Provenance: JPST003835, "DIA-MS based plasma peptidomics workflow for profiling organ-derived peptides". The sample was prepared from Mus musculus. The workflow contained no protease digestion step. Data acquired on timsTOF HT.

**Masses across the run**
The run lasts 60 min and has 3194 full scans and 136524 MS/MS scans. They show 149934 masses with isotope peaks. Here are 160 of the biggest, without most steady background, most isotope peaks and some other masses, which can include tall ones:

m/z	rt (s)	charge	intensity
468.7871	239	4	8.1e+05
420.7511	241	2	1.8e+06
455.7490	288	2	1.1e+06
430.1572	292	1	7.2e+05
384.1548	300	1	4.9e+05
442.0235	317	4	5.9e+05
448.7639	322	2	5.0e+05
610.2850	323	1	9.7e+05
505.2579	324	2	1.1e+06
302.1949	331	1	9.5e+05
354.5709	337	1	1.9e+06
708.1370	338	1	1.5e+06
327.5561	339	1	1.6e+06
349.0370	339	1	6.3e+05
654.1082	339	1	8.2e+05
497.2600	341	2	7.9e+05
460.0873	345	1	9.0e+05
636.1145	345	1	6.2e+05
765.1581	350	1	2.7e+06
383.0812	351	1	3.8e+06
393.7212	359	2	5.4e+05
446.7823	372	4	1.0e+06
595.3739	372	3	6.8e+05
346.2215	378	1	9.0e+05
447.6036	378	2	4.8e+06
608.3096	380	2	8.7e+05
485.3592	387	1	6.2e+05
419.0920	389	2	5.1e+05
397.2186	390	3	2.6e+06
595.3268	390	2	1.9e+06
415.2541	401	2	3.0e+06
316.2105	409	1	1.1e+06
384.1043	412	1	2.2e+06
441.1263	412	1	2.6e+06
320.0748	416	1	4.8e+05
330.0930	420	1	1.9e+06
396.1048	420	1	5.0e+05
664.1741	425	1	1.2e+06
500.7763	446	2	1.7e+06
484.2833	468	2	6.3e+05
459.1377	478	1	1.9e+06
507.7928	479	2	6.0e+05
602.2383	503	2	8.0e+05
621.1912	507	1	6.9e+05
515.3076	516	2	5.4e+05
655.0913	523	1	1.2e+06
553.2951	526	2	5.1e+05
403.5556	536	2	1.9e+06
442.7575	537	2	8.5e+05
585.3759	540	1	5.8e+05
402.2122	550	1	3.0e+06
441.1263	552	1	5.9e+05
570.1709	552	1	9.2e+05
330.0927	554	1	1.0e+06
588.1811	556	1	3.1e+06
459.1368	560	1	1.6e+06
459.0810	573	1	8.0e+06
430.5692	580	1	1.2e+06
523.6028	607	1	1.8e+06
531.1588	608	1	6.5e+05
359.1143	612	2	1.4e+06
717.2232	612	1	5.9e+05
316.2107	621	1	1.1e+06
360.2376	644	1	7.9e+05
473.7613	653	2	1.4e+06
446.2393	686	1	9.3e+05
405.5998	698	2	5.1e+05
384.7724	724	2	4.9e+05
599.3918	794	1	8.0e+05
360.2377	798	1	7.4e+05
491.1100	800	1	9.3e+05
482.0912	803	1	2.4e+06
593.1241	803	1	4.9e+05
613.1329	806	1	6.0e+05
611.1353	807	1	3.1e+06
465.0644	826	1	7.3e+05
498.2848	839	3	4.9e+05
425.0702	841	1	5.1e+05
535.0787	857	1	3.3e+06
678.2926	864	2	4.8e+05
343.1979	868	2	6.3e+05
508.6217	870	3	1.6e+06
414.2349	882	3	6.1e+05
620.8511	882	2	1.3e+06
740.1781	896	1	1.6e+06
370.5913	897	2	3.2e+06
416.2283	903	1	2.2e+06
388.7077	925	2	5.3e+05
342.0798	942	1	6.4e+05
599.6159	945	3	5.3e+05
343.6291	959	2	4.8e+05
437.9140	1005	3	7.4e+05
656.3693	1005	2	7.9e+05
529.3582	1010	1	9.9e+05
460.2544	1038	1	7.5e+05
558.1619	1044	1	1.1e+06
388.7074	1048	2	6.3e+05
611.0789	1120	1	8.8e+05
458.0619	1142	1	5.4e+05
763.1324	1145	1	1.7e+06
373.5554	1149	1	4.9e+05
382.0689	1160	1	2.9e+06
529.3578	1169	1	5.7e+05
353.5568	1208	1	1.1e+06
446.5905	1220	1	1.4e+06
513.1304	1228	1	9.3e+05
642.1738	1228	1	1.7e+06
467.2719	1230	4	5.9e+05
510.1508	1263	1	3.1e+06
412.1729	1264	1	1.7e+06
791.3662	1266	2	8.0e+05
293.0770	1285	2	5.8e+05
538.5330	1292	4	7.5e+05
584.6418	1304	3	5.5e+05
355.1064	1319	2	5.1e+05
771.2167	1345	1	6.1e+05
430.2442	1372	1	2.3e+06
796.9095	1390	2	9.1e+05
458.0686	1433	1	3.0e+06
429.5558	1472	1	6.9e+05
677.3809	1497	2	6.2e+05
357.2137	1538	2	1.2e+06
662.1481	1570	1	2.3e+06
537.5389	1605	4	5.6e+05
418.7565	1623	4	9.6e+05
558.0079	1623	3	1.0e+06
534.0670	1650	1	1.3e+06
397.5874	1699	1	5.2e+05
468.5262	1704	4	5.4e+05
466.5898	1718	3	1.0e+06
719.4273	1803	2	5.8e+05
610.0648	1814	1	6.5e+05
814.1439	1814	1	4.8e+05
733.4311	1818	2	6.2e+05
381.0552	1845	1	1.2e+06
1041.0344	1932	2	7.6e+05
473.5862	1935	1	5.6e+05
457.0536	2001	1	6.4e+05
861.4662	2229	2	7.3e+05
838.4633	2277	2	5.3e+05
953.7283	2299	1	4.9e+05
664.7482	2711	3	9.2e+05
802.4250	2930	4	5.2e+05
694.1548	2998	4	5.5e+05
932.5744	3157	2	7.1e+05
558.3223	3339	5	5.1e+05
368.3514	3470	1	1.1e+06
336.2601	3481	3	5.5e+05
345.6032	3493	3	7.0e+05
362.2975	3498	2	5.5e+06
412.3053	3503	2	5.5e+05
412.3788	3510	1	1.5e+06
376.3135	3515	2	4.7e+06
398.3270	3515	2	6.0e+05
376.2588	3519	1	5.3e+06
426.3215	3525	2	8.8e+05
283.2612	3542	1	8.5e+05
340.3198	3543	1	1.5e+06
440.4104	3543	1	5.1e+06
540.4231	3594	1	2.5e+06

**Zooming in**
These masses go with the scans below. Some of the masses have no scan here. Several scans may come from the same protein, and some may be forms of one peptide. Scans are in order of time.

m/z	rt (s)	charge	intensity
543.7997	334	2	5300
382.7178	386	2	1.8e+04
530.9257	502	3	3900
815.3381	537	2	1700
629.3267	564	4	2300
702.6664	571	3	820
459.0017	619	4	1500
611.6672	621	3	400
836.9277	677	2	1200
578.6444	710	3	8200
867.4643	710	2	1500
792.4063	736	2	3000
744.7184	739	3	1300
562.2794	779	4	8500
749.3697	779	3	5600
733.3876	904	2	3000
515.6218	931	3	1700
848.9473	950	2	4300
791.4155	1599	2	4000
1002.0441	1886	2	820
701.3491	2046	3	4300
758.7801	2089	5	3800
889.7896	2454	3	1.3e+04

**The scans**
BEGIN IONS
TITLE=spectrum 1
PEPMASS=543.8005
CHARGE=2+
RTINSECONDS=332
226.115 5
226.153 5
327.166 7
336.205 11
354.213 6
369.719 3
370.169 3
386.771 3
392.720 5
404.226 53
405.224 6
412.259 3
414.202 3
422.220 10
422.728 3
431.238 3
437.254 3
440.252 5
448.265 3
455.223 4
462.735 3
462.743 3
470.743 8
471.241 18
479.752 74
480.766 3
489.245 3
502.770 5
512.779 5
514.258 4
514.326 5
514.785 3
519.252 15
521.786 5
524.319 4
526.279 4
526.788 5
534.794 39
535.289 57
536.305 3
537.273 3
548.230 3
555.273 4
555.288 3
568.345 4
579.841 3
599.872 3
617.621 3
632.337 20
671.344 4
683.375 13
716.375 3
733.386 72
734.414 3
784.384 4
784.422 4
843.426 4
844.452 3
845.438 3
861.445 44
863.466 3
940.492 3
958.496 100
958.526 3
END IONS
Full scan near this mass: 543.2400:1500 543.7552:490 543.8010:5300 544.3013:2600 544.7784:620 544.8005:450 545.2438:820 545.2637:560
Annotated peaks: y3 +TQR (404.226), y4 +D (519.252), y5 +L (632.337), y6 +T (733.386), y7 +Q (861.445), y8 +P (958.496), y8++ (479.752), b2 +KP (226.153), b3 +Q (354.213), b5 +TL (568.345), b6 +D (683.375), b7 +T (784.422), y7-H2O (843.426), y7-H2O++ (422.220), y8-H2O (940.492), y8-H2O++ (470.743), y8-NH3++ (471.241), b3-H2O (336.205), b4-H2O (437.254), precursor-H2O++ (534.794), precursor-NH3++ (535.289), internal PQT (327.166), internal PQTL (440.252)
Best hit: KPQTLDTQR [near certain]
Source protein: Choline dehydrogenase, mitochondrial (Chdh, Q8BJ64)

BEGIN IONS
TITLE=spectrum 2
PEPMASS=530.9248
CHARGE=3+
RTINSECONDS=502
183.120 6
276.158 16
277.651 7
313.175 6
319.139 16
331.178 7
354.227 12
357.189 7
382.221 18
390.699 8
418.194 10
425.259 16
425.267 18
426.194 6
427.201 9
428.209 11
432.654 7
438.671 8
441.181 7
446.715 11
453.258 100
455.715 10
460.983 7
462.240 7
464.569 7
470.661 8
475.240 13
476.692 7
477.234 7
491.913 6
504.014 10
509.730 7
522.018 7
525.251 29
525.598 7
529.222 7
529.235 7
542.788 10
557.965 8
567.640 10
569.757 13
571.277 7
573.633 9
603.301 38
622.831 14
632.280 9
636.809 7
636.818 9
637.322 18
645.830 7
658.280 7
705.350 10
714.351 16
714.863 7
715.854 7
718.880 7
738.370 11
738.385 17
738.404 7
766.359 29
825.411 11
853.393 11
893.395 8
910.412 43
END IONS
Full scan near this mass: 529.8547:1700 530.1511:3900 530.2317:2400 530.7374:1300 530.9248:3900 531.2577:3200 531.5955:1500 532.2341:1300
Annotated peaks: y2 +HY (319.139), y3 +R (475.240), y4 +Q (603.301), y5 +Y (766.359), y6 +S (853.393), y6++ (427.201), y7 +G (910.412), y7++ (455.715), y9++ +PM (569.757), b3 +RPQ (382.221), b4 +A (453.258), b7 +PMG (738.370), b8 +S (825.411), b11++ +YQR (636.818), b12++ +H (705.350), y6-H2O++ (418.194), y7-NH3 (893.395), y7-H2O++ (446.715), a3 (354.227), a4 (425.259), precursor-NH3+++ (525.251)
Best hit: RPQAPMGSYQRHY [near certain]
Source protein: Nuclear receptor coactivator 5 (Ncoa5, Q91W39)

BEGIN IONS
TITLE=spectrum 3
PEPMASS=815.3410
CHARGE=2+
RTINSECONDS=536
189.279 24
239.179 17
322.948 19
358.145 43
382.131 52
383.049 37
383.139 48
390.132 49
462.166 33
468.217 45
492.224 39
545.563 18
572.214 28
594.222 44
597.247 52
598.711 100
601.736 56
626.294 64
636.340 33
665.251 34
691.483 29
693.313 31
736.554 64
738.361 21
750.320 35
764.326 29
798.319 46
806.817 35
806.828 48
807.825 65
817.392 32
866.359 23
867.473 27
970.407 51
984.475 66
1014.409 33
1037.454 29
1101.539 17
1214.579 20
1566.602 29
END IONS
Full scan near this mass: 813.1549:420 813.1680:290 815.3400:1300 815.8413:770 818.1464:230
Annotated peaks: y7 (866.359), y12++ (693.313), b3 +DEH (382.131), b5 +PD (594.222), b6 +A (665.251), b7 +V (764.326), precursor-NH3++ (806.828)
Best hit: DEHPDAVMEEKESN [likely]
Source protein: Hydroxysteroid dehydrogenase-like protein 2 (Hsdl2, Q2TPA8), if the peptide is right

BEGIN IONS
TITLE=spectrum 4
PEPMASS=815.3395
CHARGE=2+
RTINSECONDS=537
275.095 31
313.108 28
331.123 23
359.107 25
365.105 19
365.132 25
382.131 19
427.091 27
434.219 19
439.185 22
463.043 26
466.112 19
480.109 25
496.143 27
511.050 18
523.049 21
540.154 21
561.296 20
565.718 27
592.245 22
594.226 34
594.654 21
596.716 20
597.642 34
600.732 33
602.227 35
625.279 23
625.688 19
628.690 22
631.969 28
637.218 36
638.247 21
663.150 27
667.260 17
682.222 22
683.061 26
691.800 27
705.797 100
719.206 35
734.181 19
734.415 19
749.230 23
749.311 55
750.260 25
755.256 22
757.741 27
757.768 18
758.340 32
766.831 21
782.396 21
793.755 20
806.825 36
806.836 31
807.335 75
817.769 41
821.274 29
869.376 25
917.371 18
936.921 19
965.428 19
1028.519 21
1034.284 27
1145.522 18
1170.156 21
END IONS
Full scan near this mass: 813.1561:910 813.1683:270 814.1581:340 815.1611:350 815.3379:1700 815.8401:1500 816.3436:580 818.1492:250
Annotated peaks: no assignments
Best hit: no reliable match

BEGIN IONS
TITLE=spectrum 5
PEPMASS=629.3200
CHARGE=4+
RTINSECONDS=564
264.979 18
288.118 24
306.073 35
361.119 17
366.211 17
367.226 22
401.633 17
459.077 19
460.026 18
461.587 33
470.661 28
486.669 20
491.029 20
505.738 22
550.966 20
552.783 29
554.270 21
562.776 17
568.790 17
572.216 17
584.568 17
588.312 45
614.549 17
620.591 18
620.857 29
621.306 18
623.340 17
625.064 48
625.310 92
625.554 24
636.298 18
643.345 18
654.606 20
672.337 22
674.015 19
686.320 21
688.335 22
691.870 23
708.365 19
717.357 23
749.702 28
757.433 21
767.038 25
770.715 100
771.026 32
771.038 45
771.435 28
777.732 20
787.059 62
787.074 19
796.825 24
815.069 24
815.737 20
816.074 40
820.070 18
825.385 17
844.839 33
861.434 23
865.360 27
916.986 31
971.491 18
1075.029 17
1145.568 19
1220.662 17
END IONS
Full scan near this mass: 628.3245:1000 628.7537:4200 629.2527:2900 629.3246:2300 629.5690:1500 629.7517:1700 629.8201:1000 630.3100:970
Annotated peaks: y3 +PLH (366.211), y11++ (623.340), y12++ +H (691.870), y12+++ (461.587), y22+++ (815.069), b5 (636.298), b8 +GGD (865.360), b20++ (1075.029), b22+++ +PL (787.059), precursor-NH3++++ (625.064), precursor-NH3++++ M+1 (625.310)
Best hit: ANMYRGGDGPLHVSRGKTNHPLH [very likely]
Source protein: Choline dehydrogenase, mitochondrial (Chdh, Q8BJ64)

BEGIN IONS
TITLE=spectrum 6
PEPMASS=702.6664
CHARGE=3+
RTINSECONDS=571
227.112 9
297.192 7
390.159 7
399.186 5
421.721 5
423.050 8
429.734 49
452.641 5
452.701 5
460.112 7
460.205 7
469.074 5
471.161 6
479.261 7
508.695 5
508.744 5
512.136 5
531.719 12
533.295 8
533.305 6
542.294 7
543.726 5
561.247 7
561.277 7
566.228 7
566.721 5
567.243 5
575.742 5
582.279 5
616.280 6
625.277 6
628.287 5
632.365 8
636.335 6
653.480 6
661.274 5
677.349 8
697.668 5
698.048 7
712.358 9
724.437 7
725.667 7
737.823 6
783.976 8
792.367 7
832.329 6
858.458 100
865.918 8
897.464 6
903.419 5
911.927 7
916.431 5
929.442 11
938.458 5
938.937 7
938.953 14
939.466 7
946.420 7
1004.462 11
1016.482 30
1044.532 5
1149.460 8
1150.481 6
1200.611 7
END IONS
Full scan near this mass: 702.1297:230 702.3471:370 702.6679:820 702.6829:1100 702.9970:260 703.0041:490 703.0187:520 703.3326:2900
Annotated peaks: y4 (533.295), y5 +V (632.365), y7 +PE (858.458), y7++ (429.734), y8++ +V (479.261), y16++ (938.458), b9++ (531.719), b10 +S (1149.460), b13++ +VPE (737.823), y16-H2O++ (929.442), b10-H2O++ (566.228), b10-NH3++ (566.721), internal DSVP (399.186)
Best hit: VMEEKESNDSVPEVKEEK [very likely]
Source protein: Hydroxysteroid dehydrogenase-like protein 2 (Hsdl2, Q2TPA8)

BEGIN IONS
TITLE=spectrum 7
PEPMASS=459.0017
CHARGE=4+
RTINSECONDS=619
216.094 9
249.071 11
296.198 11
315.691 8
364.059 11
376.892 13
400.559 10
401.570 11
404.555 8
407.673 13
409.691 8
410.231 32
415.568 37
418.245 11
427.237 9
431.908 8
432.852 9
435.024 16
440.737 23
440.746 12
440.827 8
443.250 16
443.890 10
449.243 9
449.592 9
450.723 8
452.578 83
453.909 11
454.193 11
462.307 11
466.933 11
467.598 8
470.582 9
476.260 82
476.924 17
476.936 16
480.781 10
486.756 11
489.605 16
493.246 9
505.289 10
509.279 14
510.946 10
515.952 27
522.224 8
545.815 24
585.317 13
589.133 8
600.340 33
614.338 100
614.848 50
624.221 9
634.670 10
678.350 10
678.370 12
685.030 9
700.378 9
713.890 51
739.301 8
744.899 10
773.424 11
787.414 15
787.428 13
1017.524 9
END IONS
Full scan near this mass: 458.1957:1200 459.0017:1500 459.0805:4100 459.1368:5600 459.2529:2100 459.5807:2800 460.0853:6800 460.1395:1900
Annotated peaks: b8++ (440.737), b10++ +PL (545.815), b11++ +H (614.338), b12++ +Q (678.370), b12+++ (452.578), b13++ +A (713.890), b13+++ (476.260), b14++ +F (787.428)
Best hit: VSRGKTNHPLHQAFLQ [very likely]
Source protein: Choline dehydrogenase, mitochondrial (Chdh, Q8BJ64)

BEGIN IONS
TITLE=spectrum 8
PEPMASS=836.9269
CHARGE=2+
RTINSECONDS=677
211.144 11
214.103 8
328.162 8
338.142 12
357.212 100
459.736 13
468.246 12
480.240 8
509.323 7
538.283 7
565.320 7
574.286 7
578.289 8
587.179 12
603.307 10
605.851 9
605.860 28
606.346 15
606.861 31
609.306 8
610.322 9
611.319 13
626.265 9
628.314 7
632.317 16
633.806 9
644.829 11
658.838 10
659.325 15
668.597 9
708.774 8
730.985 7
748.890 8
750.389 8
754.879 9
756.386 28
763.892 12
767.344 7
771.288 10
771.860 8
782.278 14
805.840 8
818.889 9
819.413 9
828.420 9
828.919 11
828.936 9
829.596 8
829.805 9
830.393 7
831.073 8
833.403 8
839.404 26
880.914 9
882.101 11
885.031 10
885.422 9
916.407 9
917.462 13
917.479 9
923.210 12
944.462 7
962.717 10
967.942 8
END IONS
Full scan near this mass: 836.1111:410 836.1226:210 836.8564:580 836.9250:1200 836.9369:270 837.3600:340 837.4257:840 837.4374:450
Annotated peaks: y3 +PLQ (357.212), y6 +SSQ (659.325), y7 +P (756.386), b7 (574.286), b10 +KSQ (917.462), b14++ (658.838), b16++ +PL (763.892), y4-NH3 (468.246), b16-H2O++ (754.879), precursor-NH3++ (828.420), internal PSSQPL (610.322), precursor-NH3++ M+1 (828.919)
Best hit: AASGSSLKSQPSSQPLQ [very likely]
Source protein: Nuclear receptor coactivator 5 (Ncoa5, Q91W39)

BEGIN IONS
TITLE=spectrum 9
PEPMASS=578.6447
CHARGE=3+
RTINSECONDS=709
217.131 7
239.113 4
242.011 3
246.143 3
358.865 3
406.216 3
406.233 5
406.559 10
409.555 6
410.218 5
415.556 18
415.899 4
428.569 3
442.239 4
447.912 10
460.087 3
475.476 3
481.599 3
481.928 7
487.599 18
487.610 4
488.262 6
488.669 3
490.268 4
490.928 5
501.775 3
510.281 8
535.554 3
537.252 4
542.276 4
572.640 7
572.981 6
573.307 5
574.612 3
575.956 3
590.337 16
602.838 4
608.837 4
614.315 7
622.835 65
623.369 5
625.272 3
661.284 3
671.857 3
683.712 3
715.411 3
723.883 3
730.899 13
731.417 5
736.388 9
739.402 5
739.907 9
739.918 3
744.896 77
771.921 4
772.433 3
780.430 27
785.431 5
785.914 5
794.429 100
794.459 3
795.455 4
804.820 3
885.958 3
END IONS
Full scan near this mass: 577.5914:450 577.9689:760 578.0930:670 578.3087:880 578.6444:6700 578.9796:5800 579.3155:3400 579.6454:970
Annotated peaks: y2 +VQ (246.143), y4 +PF (490.268), y12++ (739.402), b4 (510.281), b10++ (622.835), b12++ +PF (744.896), b13++ +V (794.429), y12-NH3++ (730.899), b2-H2O (239.113), b10-NH3++ (614.315), b12-NH3++ (736.388), b13-H2O++ (785.431), b13-NH3++ (785.914), precursor-H2O+++ (572.640), y12++ M+1 (739.907)
Best hit: QQPRPRQQPQPFVQ [very likely]
Source protein: Hydroxysteroid dehydrogenase-like protein 2 (Hsdl2, Q2TPA8)

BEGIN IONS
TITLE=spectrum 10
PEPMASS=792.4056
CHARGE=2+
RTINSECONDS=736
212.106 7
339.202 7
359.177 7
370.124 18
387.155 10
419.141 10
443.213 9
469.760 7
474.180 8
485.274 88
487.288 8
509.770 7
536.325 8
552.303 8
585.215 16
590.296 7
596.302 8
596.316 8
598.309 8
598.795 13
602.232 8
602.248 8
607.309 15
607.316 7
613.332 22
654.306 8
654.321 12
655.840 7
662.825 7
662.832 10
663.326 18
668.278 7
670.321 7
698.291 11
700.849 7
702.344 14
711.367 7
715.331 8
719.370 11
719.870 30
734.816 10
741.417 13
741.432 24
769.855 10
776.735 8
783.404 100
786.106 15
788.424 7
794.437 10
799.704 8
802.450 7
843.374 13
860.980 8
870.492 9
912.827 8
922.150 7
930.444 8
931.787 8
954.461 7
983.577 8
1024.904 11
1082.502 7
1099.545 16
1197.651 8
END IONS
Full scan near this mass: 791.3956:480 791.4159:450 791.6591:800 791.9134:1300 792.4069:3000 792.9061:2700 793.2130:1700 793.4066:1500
Annotated peaks: y4 (485.274), y5 +Q (613.332), y6 +K (741.432), y10 (1197.651), b3 +QEE (387.155), b4 +S (474.180), b5 +Q (602.248), b6 +L (715.331), b7 +Q (843.374), b9 +KQ (1099.545), b10++ +P (598.795), b11++ +Q (662.825), b12++ +L (719.370), y5-NH3 (596.302), y12-NH3++ (719.870), b3-NH3 (370.124), b5-NH3 (585.215), b6-NH3 (698.291), b8-NH3 (954.461), b9-NH3 (1082.502), b10-NH3++ (590.296), b11-NH3++ (654.321), precursor-H2O++ (783.404), internal PQL (339.202)
Best hit: QEESQLQKQPQLQ [near certain]
Source protein: Hydroxysteroid dehydrogenase-like protein 2 (Hsdl2, Q2TPA8)

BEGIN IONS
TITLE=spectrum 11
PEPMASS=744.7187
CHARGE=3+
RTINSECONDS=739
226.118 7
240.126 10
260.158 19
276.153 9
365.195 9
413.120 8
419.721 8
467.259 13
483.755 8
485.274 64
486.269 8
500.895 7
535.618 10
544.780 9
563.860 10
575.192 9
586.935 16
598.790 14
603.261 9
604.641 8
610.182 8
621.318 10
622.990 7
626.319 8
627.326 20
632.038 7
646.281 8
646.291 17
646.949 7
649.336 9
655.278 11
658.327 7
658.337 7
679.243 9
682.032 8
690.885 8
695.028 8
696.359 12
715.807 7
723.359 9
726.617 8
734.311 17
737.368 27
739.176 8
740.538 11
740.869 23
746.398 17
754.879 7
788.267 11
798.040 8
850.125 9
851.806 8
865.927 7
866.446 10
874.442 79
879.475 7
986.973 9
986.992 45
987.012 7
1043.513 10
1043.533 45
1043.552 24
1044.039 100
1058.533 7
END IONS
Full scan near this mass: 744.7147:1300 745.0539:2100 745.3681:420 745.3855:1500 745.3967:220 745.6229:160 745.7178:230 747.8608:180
Annotated peaks: y2 +LQ (260.158), y4 +PQ (485.274), y10++ (626.319), y12++ +EQ (754.879), b14++ (874.442), b16++ +PQ (986.992), b17++ +L (1043.533), y4-H2O (467.259), y14-H2O++ (866.446), b12-NH3++ (737.368), b14-NH3++ (865.927), b17++ M+1 (1044.039)
Best hit: EKPQLQEQPQQREQPQLQ [very likely]
Source protein: Hydroxysteroid dehydrogenase-like protein 2 (Hsdl2, Q2TPA8)

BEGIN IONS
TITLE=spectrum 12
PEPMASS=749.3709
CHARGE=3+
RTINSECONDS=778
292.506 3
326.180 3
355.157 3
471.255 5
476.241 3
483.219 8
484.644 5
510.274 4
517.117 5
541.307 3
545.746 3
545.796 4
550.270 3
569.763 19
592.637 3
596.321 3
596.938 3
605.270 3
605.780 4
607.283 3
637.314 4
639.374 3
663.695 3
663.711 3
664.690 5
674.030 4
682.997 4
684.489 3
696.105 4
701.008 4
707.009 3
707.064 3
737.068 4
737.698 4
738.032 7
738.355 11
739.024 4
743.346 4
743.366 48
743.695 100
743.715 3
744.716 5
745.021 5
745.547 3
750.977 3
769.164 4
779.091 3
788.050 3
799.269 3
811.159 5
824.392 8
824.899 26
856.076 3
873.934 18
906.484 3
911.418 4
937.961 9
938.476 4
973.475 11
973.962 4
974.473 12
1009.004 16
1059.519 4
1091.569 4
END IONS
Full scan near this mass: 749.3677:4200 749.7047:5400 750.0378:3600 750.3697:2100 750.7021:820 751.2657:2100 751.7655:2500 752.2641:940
Annotated peaks: y9++ (569.763), y10++ +A (605.270), y14++ (824.392), y15++ +V (873.934), y16++ +Q (937.961), y17++ +A (973.475), y18++ +A (1009.004), y19++ +T (1059.519), b4-NH3 (355.157), b5-NH3 (483.219), b10-H2O++ (510.274), b11-NH3 (1091.569), b11-H2O++ (545.796), precursor-H2O+++ (743.366), precursor-NH3+++ (743.695)
Best hit: QTAAQVGRPQAPMGSYQRHY [very likely]
Source protein: Nuclear receptor coactivator 5 (Ncoa5, Q91W39)

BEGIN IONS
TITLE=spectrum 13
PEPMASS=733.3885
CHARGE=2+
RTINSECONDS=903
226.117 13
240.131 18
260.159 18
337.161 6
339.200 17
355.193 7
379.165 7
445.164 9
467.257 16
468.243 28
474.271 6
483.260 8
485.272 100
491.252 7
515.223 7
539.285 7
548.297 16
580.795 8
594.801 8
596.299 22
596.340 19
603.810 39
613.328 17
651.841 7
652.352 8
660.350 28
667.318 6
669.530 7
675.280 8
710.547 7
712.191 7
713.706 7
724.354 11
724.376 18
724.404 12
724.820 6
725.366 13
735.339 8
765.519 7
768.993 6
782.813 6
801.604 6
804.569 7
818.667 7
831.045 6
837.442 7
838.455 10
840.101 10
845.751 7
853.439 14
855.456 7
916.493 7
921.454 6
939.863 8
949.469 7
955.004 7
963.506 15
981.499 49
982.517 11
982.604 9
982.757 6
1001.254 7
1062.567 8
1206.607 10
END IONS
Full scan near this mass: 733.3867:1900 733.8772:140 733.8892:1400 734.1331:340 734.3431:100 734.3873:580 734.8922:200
Annotated peaks: y2 +LQ (260.159), y4 +PQ (485.272), y5 +Q (613.328), b3 +EKP (355.193), b4 +Q (483.260), b5 +L (596.340), b6 +Q (724.404), b7 +E (853.439), b8 +Q (981.499), b8++ (491.252), b10 +PQ (1206.607), b10++ (603.810), b11++ +L (660.350), y4-H2O (467.257), y4-NH3 (468.243), y5-NH3 (596.299), y6-H2O (724.354), b2-H2O (240.131), b10-H2O++ (594.801), b11-NH3++ (651.841), precursor-H2O++ (724.376), internal PQ (226.117), internal PQL (339.200)
Best hit: EKPQLQEQPQLQ [near certain]
Source protein: Hydroxysteroid dehydrogenase-like protein 2 (Hsdl2, Q2TPA8)

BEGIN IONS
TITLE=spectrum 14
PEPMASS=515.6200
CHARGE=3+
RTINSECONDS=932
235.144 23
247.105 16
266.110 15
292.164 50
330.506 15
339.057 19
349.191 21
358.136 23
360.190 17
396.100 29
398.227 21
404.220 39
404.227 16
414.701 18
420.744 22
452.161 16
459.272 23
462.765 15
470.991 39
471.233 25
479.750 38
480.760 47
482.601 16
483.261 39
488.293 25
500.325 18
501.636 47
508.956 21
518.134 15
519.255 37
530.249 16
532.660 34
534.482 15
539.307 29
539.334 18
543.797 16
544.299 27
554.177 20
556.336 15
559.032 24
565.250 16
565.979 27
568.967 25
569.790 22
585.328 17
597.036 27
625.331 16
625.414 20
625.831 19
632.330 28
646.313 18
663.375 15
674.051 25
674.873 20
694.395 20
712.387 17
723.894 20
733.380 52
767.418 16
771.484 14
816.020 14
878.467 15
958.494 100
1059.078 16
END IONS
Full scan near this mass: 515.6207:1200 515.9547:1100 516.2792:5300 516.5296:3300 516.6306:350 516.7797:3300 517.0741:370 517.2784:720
Against scan 1, the neutral mass is about 458.25 Da heavier. Recurring here: that scan's y3, y4, y5, y6, y8 and y8++.
Annotated peaks: y3 +TQR (404.227), y4 +D (519.255), y5 +L (632.330), y6 +T (733.380), y8 +PQ (958.494), y8++ (479.750), y9++ +K (543.797), y10++ +Y (625.331), y11++ +V (674.873), y8-NH3++ (471.233), b7-NH3++ (398.227), internal PVY (360.190), y10++ M+1 (625.831)
Best hit: VPVYKPQTLDTQR [near certain]
Source protein: Choline dehydrogenase, mitochondrial (Chdh, Q8BJ64)

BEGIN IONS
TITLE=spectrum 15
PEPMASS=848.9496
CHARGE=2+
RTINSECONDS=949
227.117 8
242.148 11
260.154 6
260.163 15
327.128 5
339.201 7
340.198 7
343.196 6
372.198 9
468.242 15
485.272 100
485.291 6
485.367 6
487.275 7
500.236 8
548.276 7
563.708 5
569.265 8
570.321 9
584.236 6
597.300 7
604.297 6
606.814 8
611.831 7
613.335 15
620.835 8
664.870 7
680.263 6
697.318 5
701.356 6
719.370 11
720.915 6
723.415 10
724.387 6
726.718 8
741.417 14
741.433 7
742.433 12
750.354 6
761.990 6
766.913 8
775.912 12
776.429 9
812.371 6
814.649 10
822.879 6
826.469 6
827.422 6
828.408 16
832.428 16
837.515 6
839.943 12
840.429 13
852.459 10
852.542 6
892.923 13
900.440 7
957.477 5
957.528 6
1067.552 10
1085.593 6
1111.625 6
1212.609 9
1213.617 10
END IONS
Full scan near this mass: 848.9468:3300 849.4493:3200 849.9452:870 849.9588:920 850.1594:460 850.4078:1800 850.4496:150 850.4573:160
Compared with scan 10, the neutral mass is about 113.09 Da heavier. The peaks in common include that scan's y4, y5 and y6. Shifted by that mass, divided by the ion's charge: scan 10's b3 to 500.236 (b4 here), b6 to 828.408 (b7 here), b9 to 1212.609 (b10 here), b11++ to 719.370 (b12++ here), b12++ to 775.912 (b13++ here).
Annotated peaks: y2 +LQ (260.163), y4 +PQ (485.272), y5 +Q (613.335), y6 +K (741.433), b2 +LQ (242.148), b4 +EE (500.236), b7 +SQL (828.408), b10 +QKQ (1212.609), b10++ (606.814), b12++ +PQ (719.370), b13++ +L (775.912), y4-NH3 (468.242), y6-NH3 (724.387), y7-NH3 (852.459), b5-H2O (569.265), b6-H2O (697.318), b9-NH3 (1067.552), b13-H2O++ (766.913), a3 (343.196), precursor-H2O++ (839.943), precursor-NH3++ (840.429), internal PQL (339.201), b10 M+1 (1213.617)
Best hit: LQEESQLQKQPQLQ [near certain]
Source protein: Hydroxysteroid dehydrogenase-like protein 2 (Hsdl2, Q2TPA8)

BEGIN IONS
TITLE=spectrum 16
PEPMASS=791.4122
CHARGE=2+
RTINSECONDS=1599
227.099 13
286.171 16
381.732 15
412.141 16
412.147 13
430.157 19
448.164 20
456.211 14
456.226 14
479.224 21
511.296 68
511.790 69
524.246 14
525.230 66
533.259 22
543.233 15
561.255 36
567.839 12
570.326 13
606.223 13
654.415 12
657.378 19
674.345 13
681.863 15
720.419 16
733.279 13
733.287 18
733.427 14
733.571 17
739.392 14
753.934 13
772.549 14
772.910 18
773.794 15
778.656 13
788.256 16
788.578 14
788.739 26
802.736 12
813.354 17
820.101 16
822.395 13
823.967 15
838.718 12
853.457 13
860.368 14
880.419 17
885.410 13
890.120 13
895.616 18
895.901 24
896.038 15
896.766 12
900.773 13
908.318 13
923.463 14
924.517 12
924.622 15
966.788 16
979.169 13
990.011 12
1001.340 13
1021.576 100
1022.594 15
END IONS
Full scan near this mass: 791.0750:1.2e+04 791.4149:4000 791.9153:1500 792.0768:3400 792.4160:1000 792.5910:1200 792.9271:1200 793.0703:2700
Annotated peaks: y3 +PLG (286.171), y5 +RQ (570.326), y6 +S (657.378), y9 +GPI (924.517), y10 +P (1021.576), y10++ (511.296), y11++ +L (567.839), b5 (448.164), b6 +L (561.255), y15-NH3++ (739.392), b5-H2O (430.157), b6-H2O (543.233), a6 (533.259)
Best hit: SSADSLPGPISRQPLG [very likely]
Source protein: Nuclear receptor coactivator 5 (Ncoa5, Q91W39)

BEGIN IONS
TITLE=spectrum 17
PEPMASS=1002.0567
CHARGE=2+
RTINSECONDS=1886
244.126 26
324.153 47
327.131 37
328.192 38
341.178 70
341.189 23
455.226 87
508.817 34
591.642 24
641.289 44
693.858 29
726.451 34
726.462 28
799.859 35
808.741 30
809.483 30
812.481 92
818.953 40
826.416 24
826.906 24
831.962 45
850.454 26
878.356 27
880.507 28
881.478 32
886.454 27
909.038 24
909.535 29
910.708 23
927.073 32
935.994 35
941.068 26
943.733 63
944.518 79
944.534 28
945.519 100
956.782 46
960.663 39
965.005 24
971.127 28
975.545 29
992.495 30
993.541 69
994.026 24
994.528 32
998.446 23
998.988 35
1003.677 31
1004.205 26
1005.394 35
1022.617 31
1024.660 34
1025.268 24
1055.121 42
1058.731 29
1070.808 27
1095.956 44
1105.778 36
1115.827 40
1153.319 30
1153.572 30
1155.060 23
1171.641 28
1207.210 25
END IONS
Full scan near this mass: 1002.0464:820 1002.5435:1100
Annotated peaks: y2 +QP (244.126), y3 +P (341.178), y4 +N (455.226), b8 (812.481), b9 +P (909.535), b10 +L (1022.617), b16++ (831.962), b18++ +PQ (944.518), y3-NH3 (324.153), b18-NH3++ (935.994), precursor-NH3++ (993.541), internal PNDSIN (641.289)
Best hit: KPTVTVVSPLPNDSINPQP [very likely]
Source protein: Protein EVI2B (Evi2b, Q8VD58)

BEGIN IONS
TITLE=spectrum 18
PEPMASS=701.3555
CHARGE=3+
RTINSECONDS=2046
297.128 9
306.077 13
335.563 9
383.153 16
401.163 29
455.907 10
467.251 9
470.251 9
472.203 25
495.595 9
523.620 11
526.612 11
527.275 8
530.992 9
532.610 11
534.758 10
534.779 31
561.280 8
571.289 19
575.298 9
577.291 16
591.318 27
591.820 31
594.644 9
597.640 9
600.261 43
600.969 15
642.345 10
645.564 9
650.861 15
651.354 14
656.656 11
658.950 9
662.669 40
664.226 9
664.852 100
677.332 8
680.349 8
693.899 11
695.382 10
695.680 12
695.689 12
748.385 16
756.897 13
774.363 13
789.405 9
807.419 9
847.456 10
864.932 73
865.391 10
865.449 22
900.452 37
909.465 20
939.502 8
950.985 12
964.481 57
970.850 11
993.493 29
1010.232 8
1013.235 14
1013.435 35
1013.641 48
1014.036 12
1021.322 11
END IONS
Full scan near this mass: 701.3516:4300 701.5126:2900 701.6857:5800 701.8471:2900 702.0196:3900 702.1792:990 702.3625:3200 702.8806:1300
Annotated peaks: y8 (774.363), b8 (939.502), b8++ (470.251), b9++ +E (534.779), b10++ +L (591.318), b11++ +F (664.852), b13++ +PS (756.897), b14++ +T (807.419), b15++ +D (864.932), b16++ +A (900.452), b17++ +Q (964.481), y5-NH3 (472.203), b7-NH3 (865.449), b13-NH3++ (748.385), precursor-NH3+++ (695.680), internal PSTD (401.163), internal PSTDAQ (600.261), b10++ M+1 (591.820)
Best hit: KFLLDHQGELFPSTDAQGV [near certain]
Source protein: Rho GTPase-activating protein 1 (Arhgap1, Q5FWK3)

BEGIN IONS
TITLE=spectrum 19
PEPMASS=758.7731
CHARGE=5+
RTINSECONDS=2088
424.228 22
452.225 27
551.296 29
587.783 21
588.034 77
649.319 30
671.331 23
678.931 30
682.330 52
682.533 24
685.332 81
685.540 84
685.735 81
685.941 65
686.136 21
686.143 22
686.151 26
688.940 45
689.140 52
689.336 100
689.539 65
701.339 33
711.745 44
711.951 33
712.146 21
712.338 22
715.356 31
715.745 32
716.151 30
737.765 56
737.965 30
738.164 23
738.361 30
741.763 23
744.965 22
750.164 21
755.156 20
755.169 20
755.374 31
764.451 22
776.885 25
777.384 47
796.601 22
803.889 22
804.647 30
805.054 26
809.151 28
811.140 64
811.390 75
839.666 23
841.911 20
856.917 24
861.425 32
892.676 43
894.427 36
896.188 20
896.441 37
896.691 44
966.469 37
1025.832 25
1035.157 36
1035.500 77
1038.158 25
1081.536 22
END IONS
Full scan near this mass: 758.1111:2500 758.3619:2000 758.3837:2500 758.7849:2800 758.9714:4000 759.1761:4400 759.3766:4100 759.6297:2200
Annotated peaks: no assignments
Best hit: none found

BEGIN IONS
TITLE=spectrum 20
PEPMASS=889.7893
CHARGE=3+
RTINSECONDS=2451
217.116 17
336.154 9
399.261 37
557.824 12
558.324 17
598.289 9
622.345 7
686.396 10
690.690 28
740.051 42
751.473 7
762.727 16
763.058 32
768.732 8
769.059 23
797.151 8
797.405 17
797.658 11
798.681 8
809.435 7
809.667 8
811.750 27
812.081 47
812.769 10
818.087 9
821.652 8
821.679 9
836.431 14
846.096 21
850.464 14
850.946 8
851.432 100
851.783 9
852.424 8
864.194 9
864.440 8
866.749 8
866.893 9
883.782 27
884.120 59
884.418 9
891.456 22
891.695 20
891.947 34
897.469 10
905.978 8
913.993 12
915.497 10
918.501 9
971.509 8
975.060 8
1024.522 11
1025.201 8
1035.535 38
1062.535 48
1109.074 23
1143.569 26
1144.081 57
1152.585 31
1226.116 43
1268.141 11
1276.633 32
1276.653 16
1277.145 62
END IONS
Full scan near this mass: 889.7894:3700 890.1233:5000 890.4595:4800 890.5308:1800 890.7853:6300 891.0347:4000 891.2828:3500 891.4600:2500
Annotated peaks: y2 +TP (217.116), y5 +FSF (598.289), b11++ (557.824), b12++ +E (622.345), b13++ +K (686.396), b17++ (913.993), b18++ +D (971.509), b19++ +Q (1035.535), b20++ +F (1109.074), b21++ +S (1152.585), b22++ +F (1226.116), b23++ +T (1276.653), b21-H2O++ (1143.569), b21-NH3++ (1144.081), b23-NH3++ (1268.141), precursor-H2O+++ (883.782), precursor-NH3+++ (884.120), internal SFT (336.154)
Best hit: AFIKAGLGAWVEKPTEQDQFSFTP [very likely]
Source protein: Double-stranded RNA-specific editase 1 (Adarb1, Q91ZS8)

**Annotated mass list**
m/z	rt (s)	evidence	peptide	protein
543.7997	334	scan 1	KPQTLDTQR	Chdh
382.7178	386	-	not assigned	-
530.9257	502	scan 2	RPQAPMGSYQRHY	Ncoa5
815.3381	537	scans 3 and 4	DEHPDAVMEEKESN (uncertain)	Hsdl2, if the peptide is right
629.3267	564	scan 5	ANMYRGGDGPLHVSRGKTNHPLH	Chdh
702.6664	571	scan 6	VMEEKESNDSVPEVKEEK	Hsdl2
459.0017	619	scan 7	VSRGKTNHPLHQAFLQ	Chdh
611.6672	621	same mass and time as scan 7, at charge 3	VSRGKTNHPLHQAFLQ	Chdh
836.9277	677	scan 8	AASGSSLKSQPSSQPLQ	Ncoa5
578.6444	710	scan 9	QQPRPRQQPQPFVQ	Hsdl2
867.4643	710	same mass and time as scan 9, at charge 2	QQPRPRQQPQPFVQ	Hsdl2
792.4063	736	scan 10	QEESQLQKQPQLQ	Hsdl2
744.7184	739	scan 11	EKPQLQEQPQQREQPQLQ	Hsdl2
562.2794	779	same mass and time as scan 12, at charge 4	QTAAQVGRPQAPMGSYQRHY	Ncoa5
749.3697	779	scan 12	QTAAQVGRPQAPMGSYQRHY	Ncoa5
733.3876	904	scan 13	EKPQLQEQPQLQ	Hsdl2
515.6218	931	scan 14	VPVYKPQTLDTQR	Chdh
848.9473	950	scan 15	LQEESQLQKQPQLQ	Hsdl2
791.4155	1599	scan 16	SSADSLPGPISRQPLG	Ncoa5
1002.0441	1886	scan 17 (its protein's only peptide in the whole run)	KPTVTVVSPLPNDSINPQP	Evi2b (rests on one peptide)
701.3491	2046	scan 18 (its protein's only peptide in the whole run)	KFLLDHQGELFPSTDAQGV	Arhgap1 (rests on one peptide)
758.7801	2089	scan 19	not assigned	-
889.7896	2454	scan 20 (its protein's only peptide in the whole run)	AFIKAGLGAWVEKPTEQDQFSFTP	Adarb1 (rests on one peptide)

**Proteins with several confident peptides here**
- Scans 1, 5, 7 and 14: 4 peptides of Choline dehydrogenase, mitochondrial (Chdh, Q8BJ64). These scans cover residues 179-206 and 584-596 of its 596 residues.
- Scans 2, 8, 12 and 16: 4 peptides of Nuclear receptor coactivator 5 (Ncoa5, Q91W39). These scans cover residues 377-409 and 560-579 of its 579 residues.
- Scans 6, 9, 10, 11, 13 and 15: 6 peptides of Hydroxysteroid dehydrogenase-like protein 2 (Hsdl2, Q2TPA8). These scans cover residues 281-298, 301-314 and 327-370 of its 490 residues. Scan 3 may belong here too.